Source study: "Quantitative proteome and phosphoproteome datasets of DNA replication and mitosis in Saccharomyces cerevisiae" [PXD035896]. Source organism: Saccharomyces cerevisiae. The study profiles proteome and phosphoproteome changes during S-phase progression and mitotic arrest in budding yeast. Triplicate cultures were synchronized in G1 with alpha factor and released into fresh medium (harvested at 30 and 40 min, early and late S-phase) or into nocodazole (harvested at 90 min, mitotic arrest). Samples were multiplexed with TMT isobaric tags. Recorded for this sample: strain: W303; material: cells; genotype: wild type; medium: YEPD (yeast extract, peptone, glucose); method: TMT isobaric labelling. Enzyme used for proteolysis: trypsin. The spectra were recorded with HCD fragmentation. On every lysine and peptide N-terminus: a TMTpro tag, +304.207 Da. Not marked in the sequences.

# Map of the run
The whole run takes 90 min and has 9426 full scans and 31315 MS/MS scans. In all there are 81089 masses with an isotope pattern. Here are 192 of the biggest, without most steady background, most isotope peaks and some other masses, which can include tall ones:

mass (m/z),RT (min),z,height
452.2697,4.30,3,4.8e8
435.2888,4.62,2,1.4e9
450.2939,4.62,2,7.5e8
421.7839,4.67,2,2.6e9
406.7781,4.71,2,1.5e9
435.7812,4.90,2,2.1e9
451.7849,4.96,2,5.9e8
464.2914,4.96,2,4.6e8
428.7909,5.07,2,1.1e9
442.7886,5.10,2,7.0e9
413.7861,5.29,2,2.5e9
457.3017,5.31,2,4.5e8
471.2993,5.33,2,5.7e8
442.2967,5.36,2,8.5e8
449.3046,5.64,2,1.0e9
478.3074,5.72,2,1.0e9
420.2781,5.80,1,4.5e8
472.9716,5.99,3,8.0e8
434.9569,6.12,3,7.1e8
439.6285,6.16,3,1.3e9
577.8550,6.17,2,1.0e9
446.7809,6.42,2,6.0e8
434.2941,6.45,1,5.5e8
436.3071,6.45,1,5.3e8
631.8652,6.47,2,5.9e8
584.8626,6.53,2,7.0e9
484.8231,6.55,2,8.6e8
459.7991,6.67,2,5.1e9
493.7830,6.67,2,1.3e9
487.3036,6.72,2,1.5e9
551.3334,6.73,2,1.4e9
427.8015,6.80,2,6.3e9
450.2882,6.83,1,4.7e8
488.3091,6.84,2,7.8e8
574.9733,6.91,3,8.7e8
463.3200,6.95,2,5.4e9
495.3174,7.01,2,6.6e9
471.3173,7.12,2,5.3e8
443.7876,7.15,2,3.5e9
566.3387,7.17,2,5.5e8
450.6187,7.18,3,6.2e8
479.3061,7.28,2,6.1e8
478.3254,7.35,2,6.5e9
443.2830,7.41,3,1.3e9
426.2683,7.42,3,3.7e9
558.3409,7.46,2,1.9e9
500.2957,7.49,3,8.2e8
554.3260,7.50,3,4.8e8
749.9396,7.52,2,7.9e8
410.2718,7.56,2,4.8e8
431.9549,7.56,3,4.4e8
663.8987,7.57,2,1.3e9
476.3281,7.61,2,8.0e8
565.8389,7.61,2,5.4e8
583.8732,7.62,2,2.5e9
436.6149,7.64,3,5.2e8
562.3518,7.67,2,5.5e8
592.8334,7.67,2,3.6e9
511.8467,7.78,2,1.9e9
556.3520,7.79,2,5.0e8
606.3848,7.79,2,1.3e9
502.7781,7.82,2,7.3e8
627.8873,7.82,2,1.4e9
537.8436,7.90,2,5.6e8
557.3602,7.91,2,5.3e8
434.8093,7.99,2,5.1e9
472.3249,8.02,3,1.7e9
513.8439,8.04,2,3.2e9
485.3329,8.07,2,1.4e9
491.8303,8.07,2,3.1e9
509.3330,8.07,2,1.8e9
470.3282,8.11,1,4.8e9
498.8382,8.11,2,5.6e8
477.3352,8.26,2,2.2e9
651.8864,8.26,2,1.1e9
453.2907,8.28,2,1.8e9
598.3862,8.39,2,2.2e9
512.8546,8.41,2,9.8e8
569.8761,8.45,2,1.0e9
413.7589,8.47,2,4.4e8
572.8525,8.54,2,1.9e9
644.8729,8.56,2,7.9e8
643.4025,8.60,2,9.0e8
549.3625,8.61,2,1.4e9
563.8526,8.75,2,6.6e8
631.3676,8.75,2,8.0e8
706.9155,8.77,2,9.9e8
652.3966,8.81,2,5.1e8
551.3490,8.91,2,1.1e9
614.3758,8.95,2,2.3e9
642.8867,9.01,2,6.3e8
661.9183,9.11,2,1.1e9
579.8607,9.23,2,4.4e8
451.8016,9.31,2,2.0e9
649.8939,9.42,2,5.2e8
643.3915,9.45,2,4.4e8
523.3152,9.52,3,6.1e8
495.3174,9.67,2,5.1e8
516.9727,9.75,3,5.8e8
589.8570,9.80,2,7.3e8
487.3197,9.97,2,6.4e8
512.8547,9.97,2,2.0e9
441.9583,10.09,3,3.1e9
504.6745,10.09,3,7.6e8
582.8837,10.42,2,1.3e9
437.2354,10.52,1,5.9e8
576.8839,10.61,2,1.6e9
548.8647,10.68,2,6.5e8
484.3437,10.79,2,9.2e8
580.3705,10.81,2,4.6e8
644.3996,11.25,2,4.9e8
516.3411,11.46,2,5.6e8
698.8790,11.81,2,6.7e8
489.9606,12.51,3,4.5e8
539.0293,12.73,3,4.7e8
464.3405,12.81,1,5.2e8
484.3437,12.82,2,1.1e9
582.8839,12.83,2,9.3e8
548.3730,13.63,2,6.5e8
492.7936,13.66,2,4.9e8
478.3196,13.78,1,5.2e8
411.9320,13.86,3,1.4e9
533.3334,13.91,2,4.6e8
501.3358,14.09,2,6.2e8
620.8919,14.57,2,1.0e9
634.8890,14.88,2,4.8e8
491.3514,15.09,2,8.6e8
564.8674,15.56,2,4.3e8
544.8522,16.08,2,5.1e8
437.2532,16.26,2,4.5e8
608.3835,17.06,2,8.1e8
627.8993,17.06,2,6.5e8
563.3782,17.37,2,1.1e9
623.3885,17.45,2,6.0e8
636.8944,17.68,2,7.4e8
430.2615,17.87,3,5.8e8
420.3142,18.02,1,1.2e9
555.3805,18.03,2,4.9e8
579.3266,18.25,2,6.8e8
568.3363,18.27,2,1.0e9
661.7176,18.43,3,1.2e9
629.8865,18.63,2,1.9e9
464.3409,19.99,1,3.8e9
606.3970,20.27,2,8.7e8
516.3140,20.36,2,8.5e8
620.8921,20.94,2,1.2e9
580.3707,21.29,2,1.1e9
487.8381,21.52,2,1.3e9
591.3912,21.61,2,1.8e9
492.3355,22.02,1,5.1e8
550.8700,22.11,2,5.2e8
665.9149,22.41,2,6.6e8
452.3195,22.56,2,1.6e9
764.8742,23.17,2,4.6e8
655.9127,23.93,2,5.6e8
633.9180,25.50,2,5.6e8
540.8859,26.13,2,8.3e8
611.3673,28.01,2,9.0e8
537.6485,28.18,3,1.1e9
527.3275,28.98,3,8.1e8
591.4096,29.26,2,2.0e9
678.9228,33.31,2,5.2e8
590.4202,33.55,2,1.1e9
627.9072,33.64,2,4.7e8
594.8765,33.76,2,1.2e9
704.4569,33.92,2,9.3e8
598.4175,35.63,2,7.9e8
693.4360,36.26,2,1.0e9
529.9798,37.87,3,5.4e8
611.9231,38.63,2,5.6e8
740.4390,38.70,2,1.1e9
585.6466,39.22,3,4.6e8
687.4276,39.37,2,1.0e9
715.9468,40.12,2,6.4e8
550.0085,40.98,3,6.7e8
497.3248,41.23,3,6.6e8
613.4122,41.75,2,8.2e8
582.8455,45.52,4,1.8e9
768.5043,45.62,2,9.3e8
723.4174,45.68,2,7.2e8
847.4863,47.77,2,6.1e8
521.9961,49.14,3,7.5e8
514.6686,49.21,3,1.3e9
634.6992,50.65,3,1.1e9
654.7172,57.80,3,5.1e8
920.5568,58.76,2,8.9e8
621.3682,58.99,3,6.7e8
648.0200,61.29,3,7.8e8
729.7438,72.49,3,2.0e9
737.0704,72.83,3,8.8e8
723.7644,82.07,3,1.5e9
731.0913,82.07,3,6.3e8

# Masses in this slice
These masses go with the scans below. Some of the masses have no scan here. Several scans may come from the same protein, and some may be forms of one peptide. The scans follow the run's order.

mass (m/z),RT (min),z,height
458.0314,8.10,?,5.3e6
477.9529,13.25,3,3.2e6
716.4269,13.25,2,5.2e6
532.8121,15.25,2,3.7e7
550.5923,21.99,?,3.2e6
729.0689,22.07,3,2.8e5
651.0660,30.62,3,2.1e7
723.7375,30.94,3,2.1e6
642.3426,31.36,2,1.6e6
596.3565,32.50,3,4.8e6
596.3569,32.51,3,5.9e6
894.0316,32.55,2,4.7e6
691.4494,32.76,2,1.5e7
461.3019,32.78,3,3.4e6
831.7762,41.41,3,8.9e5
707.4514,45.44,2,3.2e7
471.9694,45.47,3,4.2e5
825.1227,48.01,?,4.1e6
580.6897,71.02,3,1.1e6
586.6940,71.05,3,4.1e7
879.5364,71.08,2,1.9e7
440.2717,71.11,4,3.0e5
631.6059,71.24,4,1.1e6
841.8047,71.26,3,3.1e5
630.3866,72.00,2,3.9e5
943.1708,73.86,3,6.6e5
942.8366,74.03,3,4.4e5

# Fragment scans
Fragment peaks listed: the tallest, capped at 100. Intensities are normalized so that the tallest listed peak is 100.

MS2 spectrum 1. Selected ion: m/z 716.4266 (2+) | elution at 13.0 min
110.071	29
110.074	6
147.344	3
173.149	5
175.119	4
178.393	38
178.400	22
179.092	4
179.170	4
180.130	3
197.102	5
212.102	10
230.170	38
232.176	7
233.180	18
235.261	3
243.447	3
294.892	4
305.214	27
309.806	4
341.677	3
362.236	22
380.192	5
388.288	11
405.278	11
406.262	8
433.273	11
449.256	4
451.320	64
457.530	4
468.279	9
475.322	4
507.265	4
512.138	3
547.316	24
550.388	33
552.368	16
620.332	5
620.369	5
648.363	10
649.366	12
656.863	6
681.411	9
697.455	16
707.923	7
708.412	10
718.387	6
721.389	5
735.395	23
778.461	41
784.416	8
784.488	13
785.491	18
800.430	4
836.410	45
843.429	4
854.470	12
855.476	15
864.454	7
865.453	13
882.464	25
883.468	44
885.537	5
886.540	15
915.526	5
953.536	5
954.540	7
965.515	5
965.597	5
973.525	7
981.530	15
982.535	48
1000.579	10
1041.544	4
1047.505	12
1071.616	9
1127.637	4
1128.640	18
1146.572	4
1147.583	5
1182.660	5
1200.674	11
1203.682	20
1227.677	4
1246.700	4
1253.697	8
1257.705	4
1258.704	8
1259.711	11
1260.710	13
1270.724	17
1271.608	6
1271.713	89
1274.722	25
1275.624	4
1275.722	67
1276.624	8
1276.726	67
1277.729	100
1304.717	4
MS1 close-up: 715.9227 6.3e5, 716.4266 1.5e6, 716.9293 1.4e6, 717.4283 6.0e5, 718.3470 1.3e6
Peak assignments:
451.320 y1+
550.388 y2+
697.455 y3+
784.488 y4+
885.537 y5+
362.236 b1+
433.273 b2+
547.316 b3+
648.363 b4+
735.395 b5+
882.464 b6+
981.530 b7+
864.454 b6-H2O+
405.278 a2+
620.369 a4+
854.470 a6+
953.536 a7+
305.214 tag ion
Rank 1: GANTSFVK
Estimated confidence: near certain

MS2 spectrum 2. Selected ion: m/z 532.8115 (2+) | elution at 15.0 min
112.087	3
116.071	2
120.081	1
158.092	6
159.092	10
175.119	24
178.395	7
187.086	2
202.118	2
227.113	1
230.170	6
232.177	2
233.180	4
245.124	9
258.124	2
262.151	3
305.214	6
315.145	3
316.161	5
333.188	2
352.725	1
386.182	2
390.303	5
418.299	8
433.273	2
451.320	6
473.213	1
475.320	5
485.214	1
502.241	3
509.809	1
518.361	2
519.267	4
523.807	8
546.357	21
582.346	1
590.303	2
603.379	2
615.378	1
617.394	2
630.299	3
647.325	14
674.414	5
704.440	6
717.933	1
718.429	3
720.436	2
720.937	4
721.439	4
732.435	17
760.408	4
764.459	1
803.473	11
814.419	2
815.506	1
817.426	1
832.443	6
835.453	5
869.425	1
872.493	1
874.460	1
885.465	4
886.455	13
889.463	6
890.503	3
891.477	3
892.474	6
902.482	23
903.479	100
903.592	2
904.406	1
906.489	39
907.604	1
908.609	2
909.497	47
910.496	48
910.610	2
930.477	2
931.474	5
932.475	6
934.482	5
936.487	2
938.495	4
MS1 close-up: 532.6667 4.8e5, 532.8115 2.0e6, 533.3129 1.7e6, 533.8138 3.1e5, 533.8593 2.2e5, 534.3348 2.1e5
Peak assignments:
175.119 y1+
262.151 y2+
333.188 y3+
519.267 y4+
590.303 y5+
647.325 y6+
418.299 b1+
475.320 b2+
546.357 b3+
732.435 b4+
803.473 b5+
890.503 b6+
158.092 y1-NH3+
245.124 y2-NH3+
316.161 y3-NH3+
502.241 y4-NH3+
630.299 y6-NH3+
872.493 b6-H2O+
390.303 a1+
518.361 a3+
704.440 a4+
523.807 precursor-H2O++
315.145 internal GAW
386.182 internal GAWA
112.087 immonium R-NH3
159.092 immonium W
305.214 tag ion
Rank 1: IGAWASR
Estimated confidence: near certain

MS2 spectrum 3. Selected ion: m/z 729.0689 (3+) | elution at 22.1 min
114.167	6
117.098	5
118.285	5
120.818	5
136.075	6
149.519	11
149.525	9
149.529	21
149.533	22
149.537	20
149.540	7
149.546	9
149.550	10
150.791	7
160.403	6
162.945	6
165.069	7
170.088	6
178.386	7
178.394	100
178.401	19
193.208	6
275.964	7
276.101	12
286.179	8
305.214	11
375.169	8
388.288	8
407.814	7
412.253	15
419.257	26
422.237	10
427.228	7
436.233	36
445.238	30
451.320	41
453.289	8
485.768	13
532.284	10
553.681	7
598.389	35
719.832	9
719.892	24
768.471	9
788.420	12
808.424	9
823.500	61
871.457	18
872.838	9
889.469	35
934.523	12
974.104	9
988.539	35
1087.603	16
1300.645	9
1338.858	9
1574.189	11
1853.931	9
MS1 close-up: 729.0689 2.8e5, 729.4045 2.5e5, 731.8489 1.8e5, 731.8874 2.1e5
Peak assignments:
451.320 y1+
598.389 y2+
823.500 y4+
412.253 y4++
419.257 b1+
788.420 b5+
889.469 b6+
988.539 b7+
1087.603 b8+
871.457 b6-H2O+
375.169 internal VM[+15.9949]Q
305.214 tag ion
Rank 1: NPTGNTVVM[+15.9949]QPQFK
Estimated confidence: near certain

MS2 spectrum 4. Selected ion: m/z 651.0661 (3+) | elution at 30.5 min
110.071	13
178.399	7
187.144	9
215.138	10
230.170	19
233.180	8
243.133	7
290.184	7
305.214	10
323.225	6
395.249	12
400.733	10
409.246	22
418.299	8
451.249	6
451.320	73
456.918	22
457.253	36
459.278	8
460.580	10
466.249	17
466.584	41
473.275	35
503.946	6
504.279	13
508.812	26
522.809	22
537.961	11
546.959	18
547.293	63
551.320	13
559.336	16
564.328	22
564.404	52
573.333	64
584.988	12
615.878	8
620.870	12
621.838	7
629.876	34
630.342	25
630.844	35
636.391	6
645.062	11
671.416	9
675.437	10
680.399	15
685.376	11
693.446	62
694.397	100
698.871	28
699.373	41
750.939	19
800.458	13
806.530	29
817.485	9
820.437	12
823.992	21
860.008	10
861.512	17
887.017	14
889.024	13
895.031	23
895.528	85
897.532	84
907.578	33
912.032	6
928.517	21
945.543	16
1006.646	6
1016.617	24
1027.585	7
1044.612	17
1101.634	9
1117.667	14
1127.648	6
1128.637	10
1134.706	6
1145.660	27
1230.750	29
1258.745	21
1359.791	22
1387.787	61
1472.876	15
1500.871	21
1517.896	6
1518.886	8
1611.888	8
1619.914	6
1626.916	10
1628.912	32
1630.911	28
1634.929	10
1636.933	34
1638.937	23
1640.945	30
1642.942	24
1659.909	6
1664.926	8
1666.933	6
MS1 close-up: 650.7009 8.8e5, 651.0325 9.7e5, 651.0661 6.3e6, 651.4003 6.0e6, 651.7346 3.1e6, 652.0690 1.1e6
Peak assignments:
451.320 y1+
564.404 y2+
693.446 y3+
806.530 y4+
907.578 y5+
1006.646 y6+
1134.706 y7+
418.299 b1+
817.485 b4+
409.246 b4++
945.543 b5+
473.275 b5++
1044.612 b6+
522.809 b6++
1145.660 b7+
573.333 b7++
1258.745 b8+
629.876 b8++
1387.787 b9+
694.397 b9++
1500.871 b10+
750.939 b10++
675.437 y3-H2O+
1359.791 y9-H2O+
680.399 y9-H2O++
671.416 b3-NH3+
800.458 b4-NH3+
400.733 b4-NH3++
928.517 b5-NH3+
1027.585 b6-NH3+
1127.648 b7-H2O+
1128.637 b7-NH3+
564.328 b7-H2O++
620.870 b8-H2O++
1016.617 a6+
1117.667 a7+
1230.750 a8+
1472.876 a10+
645.062 precursor-H2O+++
187.144 internal TI-CO
215.138 internal TI
243.133 internal IE
305.214 tag ion
Rank 1: LRNEQVTIELK
Estimated confidence: near certain

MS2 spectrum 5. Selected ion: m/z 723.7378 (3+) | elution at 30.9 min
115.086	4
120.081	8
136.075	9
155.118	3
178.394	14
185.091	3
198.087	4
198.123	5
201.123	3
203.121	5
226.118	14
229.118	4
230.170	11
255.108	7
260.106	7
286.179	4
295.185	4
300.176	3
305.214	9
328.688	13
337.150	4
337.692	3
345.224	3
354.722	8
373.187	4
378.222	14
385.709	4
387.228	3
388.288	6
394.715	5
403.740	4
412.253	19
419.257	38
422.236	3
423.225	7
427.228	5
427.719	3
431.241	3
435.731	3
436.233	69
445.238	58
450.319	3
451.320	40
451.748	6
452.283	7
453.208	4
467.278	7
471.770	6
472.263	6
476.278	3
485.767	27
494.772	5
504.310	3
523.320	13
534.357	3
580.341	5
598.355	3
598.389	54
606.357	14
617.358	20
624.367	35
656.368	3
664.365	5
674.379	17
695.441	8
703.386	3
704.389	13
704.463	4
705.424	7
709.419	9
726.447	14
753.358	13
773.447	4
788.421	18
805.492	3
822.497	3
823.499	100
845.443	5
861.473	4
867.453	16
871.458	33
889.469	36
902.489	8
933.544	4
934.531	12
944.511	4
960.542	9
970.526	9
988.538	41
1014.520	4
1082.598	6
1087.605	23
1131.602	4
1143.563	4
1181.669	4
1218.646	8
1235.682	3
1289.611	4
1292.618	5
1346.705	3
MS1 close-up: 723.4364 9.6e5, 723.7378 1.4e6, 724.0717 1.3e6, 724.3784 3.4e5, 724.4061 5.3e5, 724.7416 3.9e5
Against scan 3, this peptide measures about 15.99 Da lighter. Shared peaks include scan 3's b5+, b6+, b7+, b8+, y1+, y2+, y4+ and y4++.
Peak assignments:
451.320 y1+
598.389 y2+
726.447 y3+
823.499 y4+
412.253 y4++
476.278 y5++
1082.598 y6+
1181.669 y7+
419.257 b1+
617.358 b3+
674.379 b4+
788.421 b5+
889.469 b6+
988.538 b7+
1087.605 b8+
1218.646 b9+
1346.705 b10+
709.419 y3-NH3+
805.492 y4-H2O+
403.740 y4-NH3++
934.531 y5-NH3+
656.368 b4-H2O+
871.458 b6-H2O+
970.526 b7-H2O+
861.473 a6+
960.542 a7+
198.123 internal QP-CO
201.123 internal TV
226.118 internal QP
260.106 internal MQ
373.187 internal PQF
120.081 immonium F
305.214 tag ion
Rank 1: NPTGNTVVMQPQFK
Estimated confidence: near certain

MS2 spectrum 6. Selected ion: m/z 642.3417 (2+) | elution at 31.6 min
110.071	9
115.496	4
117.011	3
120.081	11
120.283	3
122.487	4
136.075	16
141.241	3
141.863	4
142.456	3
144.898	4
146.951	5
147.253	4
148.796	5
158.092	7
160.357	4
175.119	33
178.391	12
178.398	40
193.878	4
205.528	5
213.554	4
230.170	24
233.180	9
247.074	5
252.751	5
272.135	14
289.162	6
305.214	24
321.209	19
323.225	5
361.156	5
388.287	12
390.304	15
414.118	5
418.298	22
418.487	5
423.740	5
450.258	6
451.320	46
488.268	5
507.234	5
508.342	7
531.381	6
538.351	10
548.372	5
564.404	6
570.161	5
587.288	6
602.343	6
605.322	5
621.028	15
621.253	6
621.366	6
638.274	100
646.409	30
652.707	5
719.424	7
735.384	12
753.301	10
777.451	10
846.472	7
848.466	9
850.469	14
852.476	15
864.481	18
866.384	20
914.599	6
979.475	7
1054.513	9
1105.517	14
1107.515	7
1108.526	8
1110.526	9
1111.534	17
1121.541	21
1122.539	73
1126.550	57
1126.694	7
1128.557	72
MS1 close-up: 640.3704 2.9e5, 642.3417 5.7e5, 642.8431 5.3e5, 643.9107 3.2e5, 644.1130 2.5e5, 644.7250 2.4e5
Peak assignments:
175.119 y1+
289.162 y2+
507.234 y4+
638.274 y5+
753.301 y6+
866.384 y7+
418.298 b1+
531.381 b2+
646.409 b3+
777.451 b4+
864.481 b5+
158.092 y1-NH3+
272.135 y2-NH3+
621.253 y5-NH3+
846.472 b5-H2O+
390.304 a1+
305.214 tag ion
Rank 1: ILDMSMNR
Estimated confidence: near certain

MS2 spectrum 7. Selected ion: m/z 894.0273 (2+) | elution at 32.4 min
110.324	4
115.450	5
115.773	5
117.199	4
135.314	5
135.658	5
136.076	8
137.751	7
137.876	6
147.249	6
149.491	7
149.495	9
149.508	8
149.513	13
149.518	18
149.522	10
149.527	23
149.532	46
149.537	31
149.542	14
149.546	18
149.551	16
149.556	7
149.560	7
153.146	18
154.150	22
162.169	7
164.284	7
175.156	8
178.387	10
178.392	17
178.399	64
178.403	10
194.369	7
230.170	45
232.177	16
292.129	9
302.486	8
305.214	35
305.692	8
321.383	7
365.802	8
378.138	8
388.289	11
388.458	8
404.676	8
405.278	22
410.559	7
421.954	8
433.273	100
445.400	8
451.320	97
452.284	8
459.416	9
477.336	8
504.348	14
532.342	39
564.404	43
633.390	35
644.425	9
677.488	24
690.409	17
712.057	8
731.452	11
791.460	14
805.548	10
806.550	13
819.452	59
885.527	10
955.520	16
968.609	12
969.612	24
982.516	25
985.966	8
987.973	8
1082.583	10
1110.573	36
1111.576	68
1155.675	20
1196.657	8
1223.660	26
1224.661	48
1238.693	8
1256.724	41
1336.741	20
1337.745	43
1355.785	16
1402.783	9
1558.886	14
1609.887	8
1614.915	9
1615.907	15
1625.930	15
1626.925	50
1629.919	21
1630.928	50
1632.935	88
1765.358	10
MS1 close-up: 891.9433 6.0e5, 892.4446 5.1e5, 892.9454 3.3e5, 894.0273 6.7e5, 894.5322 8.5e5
Peak assignments:
451.320 y1+
564.404 y2+
677.488 y3+
805.548 y4+
968.609 y5+
433.273 b1+
532.342 b2+
633.390 b3+
690.409 b4+
819.452 b5+
982.516 b6+
1110.573 b7+
1223.660 b8+
1336.741 b9+
1238.693 y8-NH3+
405.278 a1+
504.348 a2+
791.460 a5+
1082.583 a7+
136.076 immonium Y
305.214 tag ion
Rank 1: QVTGEYQLLK
Estimated confidence: near certain

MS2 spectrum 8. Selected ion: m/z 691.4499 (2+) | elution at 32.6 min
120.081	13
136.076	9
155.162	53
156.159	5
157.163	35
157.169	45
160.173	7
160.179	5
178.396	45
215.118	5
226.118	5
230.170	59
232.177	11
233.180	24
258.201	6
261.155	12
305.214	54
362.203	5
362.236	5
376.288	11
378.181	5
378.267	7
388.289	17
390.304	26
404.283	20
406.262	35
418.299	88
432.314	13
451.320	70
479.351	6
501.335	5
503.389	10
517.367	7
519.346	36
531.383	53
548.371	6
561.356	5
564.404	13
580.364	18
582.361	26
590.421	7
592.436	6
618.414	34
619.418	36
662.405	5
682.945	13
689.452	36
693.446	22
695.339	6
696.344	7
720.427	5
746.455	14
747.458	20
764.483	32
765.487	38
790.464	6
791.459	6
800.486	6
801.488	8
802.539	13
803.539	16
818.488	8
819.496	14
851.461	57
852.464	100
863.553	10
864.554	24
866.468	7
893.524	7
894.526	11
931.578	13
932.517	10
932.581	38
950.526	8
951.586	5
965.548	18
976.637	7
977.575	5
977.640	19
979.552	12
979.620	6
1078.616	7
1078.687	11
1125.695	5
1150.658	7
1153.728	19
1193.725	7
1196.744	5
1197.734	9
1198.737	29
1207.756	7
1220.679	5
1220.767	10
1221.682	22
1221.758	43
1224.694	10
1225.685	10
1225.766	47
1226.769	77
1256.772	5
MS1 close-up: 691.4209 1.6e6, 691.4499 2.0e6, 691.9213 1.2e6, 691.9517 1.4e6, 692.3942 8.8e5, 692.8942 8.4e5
Peak assignments:
451.320 y1+
580.364 y2+
693.446 y3+
764.483 y4+
863.553 y5+
976.637 y6+
406.262 b1+
519.346 b2+
618.414 b3+
689.452 b4+
802.539 b5+
931.578 b6+
747.458 y4-NH3+
501.335 b2-H2O+
378.267 a1+
590.421 a3+
305.214 tag ion
Rank 1: TLVALEK
Estimated confidence: very likely

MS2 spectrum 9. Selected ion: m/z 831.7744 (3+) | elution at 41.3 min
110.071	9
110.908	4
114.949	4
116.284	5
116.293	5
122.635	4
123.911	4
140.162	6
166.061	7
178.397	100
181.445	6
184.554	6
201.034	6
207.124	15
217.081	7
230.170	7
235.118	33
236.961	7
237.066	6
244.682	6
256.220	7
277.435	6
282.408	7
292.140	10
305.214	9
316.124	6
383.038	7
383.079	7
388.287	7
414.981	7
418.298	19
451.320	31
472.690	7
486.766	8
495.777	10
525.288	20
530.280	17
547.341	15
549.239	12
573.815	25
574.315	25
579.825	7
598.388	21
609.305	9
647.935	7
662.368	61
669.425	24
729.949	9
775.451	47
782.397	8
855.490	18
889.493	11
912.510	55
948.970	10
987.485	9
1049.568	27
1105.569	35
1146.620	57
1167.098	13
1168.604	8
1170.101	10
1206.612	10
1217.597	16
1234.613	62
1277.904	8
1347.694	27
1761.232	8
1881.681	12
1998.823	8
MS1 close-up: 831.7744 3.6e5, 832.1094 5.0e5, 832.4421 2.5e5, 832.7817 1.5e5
Peak assignments:
451.320 y1+
598.388 y2+
669.425 y3+
855.490 y5+
912.510 y6+
1049.568 y7+
525.288 y7++
1146.620 y8+
573.815 y8++
418.298 b1+
547.341 b2+
662.368 b3+
775.451 b4+
889.493 b5+
1105.569 b7+
1234.613 b8+
1347.694 b9+
782.397 b11-H2O++
1206.612 a8+
207.124 internal PH-CO
217.081 internal TD
235.118 internal PH
292.140 internal PHG
549.239 internal PHGGEA
110.071 immonium H
305.214 tag ion
574.315 y8++ isotope
Rank 1: LEDINTDELPHGGEAFK
Estimated confidence: near certain

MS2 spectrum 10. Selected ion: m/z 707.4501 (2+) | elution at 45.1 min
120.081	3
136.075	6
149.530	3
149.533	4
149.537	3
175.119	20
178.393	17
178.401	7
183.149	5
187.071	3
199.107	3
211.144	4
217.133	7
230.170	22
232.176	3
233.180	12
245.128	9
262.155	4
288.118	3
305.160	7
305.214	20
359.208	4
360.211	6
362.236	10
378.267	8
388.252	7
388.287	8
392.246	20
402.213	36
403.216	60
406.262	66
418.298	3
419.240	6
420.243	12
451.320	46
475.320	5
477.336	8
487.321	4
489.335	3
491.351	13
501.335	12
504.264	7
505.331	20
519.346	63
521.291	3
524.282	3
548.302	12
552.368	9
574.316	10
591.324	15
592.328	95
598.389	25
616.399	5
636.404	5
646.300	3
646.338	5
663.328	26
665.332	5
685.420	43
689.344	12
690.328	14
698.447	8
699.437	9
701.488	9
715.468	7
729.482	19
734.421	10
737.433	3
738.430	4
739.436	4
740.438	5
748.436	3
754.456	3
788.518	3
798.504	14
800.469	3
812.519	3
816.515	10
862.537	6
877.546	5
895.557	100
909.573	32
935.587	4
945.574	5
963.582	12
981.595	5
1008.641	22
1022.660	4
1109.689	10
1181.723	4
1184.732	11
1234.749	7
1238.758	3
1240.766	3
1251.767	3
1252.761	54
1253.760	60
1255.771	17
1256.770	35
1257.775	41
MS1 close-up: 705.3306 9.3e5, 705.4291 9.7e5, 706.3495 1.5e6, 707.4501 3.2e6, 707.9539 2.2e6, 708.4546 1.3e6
Peak assignments:
451.320 y1+
552.368 y2+
699.437 y3+
812.519 y4+
909.573 y5+
1022.660 y6+
392.246 b1+
505.331 b2+
715.468 b4+
862.537 b5+
963.582 b6+
487.321 b2-H2O+
945.574 b6-H2O+
477.336 a2+
935.587 a6+
698.447 precursor-H2O++
120.081 immonium F
305.214 tag ion
Rank 1: SIPLFTK
Estimated confidence: very likely

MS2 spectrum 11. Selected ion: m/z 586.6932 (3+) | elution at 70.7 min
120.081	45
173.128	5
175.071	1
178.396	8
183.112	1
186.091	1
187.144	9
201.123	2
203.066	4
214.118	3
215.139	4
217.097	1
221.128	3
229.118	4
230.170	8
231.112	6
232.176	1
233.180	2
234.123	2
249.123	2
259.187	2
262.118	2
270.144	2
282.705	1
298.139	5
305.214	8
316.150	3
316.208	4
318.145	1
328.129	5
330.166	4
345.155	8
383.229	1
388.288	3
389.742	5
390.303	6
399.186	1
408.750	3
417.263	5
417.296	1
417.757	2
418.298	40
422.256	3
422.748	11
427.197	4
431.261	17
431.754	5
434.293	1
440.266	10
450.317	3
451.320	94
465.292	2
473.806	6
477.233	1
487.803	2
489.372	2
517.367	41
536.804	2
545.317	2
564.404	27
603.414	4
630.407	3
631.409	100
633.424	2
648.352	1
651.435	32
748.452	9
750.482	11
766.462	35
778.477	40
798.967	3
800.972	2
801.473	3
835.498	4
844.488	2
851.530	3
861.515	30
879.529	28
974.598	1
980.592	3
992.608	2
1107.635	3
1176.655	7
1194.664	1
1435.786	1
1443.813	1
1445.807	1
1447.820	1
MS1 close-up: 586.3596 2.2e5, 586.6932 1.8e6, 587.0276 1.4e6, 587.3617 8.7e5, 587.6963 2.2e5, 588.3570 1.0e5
Peak assignments:
451.320 y1+
564.404 y2+
282.705 y2++
651.435 y3+
766.462 y4+
980.592 y6+
418.298 b1+
517.367 b2+
631.409 b3+
778.477 b4+
879.529 b5+
992.608 b6+
1107.635 b7+
1194.664 b8+
434.293 y1-NH3+
633.424 y3-H2O+
748.452 y4-H2O+
861.515 b5-H2O+
974.598 b6-H2O+
1176.655 b8-H2O+
390.303 a1+
489.372 a2+
603.414 a3+
750.482 a4+
851.530 a5+
173.128 internal SL-CO
175.071 internal DS-CO
183.112 internal SL-H2O
187.144 internal TL-CO
201.123 internal SL
203.066 internal DS
214.118 internal VN
215.139 internal TL
221.128 internal FT-CO
229.118 internal LD
231.112 internal FT-H2O
234.123 internal NF-CO
249.123 internal FT
262.118 internal NF
298.139 internal LDS-H2O
316.150 internal LDS
330.166 internal TLD
477.233 internal FTLD
120.081 immonium F
305.214 tag ion
Rank 1: LVNFTLDSLK
Estimated confidence: near certain

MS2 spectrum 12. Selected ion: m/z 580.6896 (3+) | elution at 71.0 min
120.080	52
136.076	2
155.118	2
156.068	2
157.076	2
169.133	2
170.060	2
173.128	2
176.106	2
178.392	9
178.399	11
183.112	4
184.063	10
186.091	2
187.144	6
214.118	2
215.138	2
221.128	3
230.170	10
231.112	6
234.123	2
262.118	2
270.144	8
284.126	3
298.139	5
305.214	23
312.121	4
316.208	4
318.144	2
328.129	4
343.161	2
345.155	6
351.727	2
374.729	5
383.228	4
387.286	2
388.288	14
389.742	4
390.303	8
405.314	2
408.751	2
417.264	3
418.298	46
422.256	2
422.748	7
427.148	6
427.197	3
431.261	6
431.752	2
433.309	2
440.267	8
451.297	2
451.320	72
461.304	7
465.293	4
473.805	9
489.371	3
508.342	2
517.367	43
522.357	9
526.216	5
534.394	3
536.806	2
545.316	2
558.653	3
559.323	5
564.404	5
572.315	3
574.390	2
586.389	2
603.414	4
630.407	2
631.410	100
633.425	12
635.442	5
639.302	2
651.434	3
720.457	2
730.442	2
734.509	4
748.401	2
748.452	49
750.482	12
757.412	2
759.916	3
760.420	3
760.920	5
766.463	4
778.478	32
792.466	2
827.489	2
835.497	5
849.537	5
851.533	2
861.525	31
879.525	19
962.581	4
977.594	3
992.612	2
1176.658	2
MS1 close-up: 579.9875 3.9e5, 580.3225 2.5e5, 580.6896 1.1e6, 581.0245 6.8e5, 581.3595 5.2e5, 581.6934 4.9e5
Relative to scan 11, the neutral mass is about 18.01 Da lighter. Shared peaks include that scan's b2+, b3+, b4+, b5+, b6+, y1+, y2+ and y3+. Shifted by that mass: that scan's b8+ to 1176.658, y4+ to 748.452, y6+ to 962.581.
Peak assignments:
451.320 y1+
564.404 y2+
651.434 y3+
748.452 y4+
374.729 y4++
962.581 y6+
418.298 b1+
517.367 b2+
631.410 b3+
778.478 b4+
879.525 b5+
992.612 b6+
1176.658 b8+
433.309 y1-H2O+
633.425 y3-H2O+
730.442 y4-H2O+
390.303 a1+
489.371 a2+
603.414 a3+
750.482 a4+
851.533 a5+
187.144 internal TL-CO
214.118 internal VN
215.138 internal TL
234.123 internal NF-CO
262.118 internal NF
298.139 internal LD[-18.0106]S
120.080 immonium F
305.214 tag ion
Rank 1: LVNFTLD[-18.0106]SLK
Estimated confidence: likely
Runners-up: LVNFTLDS[-18.0106]LK - long shot

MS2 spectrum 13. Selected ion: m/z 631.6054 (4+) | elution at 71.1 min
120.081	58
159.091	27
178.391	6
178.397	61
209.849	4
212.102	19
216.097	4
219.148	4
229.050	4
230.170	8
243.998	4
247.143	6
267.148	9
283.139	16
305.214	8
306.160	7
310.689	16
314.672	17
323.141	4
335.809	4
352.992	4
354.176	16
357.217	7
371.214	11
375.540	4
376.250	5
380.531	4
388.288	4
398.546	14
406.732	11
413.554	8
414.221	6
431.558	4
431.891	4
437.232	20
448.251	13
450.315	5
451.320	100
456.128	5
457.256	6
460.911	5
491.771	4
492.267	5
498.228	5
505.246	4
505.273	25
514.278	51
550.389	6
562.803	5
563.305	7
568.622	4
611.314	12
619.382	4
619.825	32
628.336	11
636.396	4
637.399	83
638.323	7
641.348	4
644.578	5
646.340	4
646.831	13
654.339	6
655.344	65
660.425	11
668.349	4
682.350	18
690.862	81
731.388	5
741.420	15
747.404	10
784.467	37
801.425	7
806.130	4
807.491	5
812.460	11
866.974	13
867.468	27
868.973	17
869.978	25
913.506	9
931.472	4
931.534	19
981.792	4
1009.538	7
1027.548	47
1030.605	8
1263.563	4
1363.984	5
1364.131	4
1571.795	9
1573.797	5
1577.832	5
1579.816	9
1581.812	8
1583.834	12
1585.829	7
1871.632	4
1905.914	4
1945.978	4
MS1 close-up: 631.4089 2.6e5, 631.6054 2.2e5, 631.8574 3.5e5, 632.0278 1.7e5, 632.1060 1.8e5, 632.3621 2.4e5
Peak assignments:
451.320 y1+
637.399 y2+
784.467 y3+
931.534 y4+
1030.605 y5+
376.250 b1+
628.336 b3+
314.672 b3++
741.420 b4+
371.214 b4++
812.460 b5+
406.732 b5++
913.506 b6+
457.256 b6++
1027.548 b7+
514.278 b7++
562.803 b8++
619.825 b9++
655.344 b10++
690.862 b11++
747.404 b12++
310.689 y2-NH3++
448.251 b6-H2O++
1009.538 b7-H2O+
505.273 b7-H2O++
611.314 b9-NH3++
646.340 b10-H2O++
646.831 b10-NH3++
682.350 b11-NH3++
212.102 internal NP
216.097 internal TN
219.148 internal VF-CO
247.143 internal VF
283.139 internal PNA
354.176 internal PNAA
120.081 immonium F
159.091 immonium W
305.214 tag ion
Rank 1: AHDIATNPNAAIVFFWK
Estimated confidence: near certain

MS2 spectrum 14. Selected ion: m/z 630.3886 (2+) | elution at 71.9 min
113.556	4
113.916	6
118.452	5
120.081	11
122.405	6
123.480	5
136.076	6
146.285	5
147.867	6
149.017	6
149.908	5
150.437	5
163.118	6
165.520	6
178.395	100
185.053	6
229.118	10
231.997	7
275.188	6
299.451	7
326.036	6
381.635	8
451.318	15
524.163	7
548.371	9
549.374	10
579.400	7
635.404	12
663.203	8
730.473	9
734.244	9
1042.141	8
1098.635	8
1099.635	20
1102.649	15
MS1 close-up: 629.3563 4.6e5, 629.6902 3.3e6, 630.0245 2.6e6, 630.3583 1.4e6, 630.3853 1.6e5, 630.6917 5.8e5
Peak assignments: none
Rank 1: unknown

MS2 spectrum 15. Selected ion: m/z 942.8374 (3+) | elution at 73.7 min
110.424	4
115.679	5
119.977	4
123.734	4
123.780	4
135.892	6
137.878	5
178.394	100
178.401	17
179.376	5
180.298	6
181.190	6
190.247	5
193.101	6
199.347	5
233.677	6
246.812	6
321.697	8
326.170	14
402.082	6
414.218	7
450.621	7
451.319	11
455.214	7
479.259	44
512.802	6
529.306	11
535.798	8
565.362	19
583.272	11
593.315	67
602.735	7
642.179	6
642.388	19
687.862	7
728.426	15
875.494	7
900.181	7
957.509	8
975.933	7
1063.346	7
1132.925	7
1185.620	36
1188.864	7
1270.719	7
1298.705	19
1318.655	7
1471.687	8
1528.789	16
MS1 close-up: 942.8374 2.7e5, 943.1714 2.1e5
Peak assignments:
451.319 y1+
565.362 y2+
728.426 y3+
875.494 y4+
1318.655 y8+
1528.789 y10+
529.306 b2+
642.388 b3+
321.697 b3++
957.509 b5+
479.259 b5++
535.798 b6++
1185.620 b7+
593.315 b7++
1298.705 b8+
326.170 internal DIP
455.214 internal PLDE
583.272 internal PLDEQ
Rank 1: SHLWEIDIPLDEQAFYNK
Estimated confidence: near certain

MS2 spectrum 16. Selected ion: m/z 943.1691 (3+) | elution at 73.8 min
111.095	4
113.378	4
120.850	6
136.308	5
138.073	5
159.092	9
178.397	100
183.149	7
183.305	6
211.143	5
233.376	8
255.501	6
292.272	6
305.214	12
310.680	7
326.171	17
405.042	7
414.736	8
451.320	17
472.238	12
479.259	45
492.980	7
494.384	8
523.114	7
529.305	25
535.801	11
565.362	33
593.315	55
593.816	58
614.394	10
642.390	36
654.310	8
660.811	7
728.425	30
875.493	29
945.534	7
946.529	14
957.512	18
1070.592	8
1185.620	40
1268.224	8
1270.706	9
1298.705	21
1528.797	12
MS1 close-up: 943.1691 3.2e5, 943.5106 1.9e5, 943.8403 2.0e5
Peak assignments:
451.320 y1+
565.362 y2+
728.425 y3+
875.493 y4+
946.529 y5+
1528.797 y10+
529.305 b2+
642.390 b3+
414.736 b4++
957.512 b5+
479.259 b5++
1070.592 b6+
535.801 b6++
1185.620 b7+
593.315 b7++
1298.705 b8+
614.394 a3+
1270.706 a8+
183.149 internal IP-CO
211.143 internal IP
326.171 internal DIP
654.310 internal PLDEQA
159.092 immonium W
305.214 tag ion
593.816 b7++ isotope
Rank 1: SHLWEIDIPLDEQAFYNK picked at isotope +1
Estimated confidence: near certain

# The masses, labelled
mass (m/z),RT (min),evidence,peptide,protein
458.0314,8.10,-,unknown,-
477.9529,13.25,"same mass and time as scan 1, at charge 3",GANTSFVK,RSM28
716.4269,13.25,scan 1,GANTSFVK,RSM28
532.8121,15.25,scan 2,IGAWASR,PDX3
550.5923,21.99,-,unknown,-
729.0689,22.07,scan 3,NPTGNTVVM[+15.9949]QPQFK,RSM28
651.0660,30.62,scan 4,LRNEQVTIELK,SMD1
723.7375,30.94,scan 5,NPTGNTVVMQPQFK,RSM28
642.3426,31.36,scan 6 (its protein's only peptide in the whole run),ILDMSMNR,POG1 (rests on one peptide)
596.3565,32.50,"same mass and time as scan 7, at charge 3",QVTGEYQLLK,RSM28
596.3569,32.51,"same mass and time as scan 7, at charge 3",QVTGEYQLLK,RSM28
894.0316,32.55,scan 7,QVTGEYQLLK,RSM28
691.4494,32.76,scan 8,TLVALEK,RPC37
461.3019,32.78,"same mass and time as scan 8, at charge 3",TLVALEK,RPC37
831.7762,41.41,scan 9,LEDINTDELPHGGEAFK,NUP159
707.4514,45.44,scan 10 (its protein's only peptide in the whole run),SIPLFTK,TSR1 (rests on one peptide)
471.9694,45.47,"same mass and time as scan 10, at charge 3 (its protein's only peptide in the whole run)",SIPLFTK,TSR1 (rests on one peptide)
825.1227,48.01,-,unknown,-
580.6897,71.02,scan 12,LVNFTLD[-18.0106]SLK (site uncertain),RSM28
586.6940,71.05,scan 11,LVNFTLDSLK,RSM28
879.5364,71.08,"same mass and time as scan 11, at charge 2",LVNFTLDSLK,RSM28
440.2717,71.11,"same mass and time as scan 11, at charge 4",LVNFTLDSLK,RSM28
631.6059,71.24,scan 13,AHDIATNPNAAIVFFWK,PDX3
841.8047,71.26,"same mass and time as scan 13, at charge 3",AHDIATNPNAAIVFFWK,PDX3
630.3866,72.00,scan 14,unknown,-
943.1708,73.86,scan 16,SHLWEIDIPLDEQAFYNK picked at isotope +1,RPC37
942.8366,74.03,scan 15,SHLWEIDIPLDEQAFYNK,RPC37

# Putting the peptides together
- Scans 1, 3, 5, 7, 11 and 12: 4 peptides of Small ribosomal subunit protein mS46 (RSM28, Q03430). These scans cover residues 103-124, 225-234 and 293-302 of its 361 residues.
- Scans 2 and 13: 2 peptides of Pyridoxamine 5'-phosphate oxidase (PDX3, P38075). These scans cover residues 97-113 and 146-152 of its 228 residues.
- Scans 8, 15 and 16: 2 peptides of DNA-directed RNA polymerase III subunit RPC5 (RPC37, P36121). These scans cover residues 116-133 and 267-273 of its 282 residues.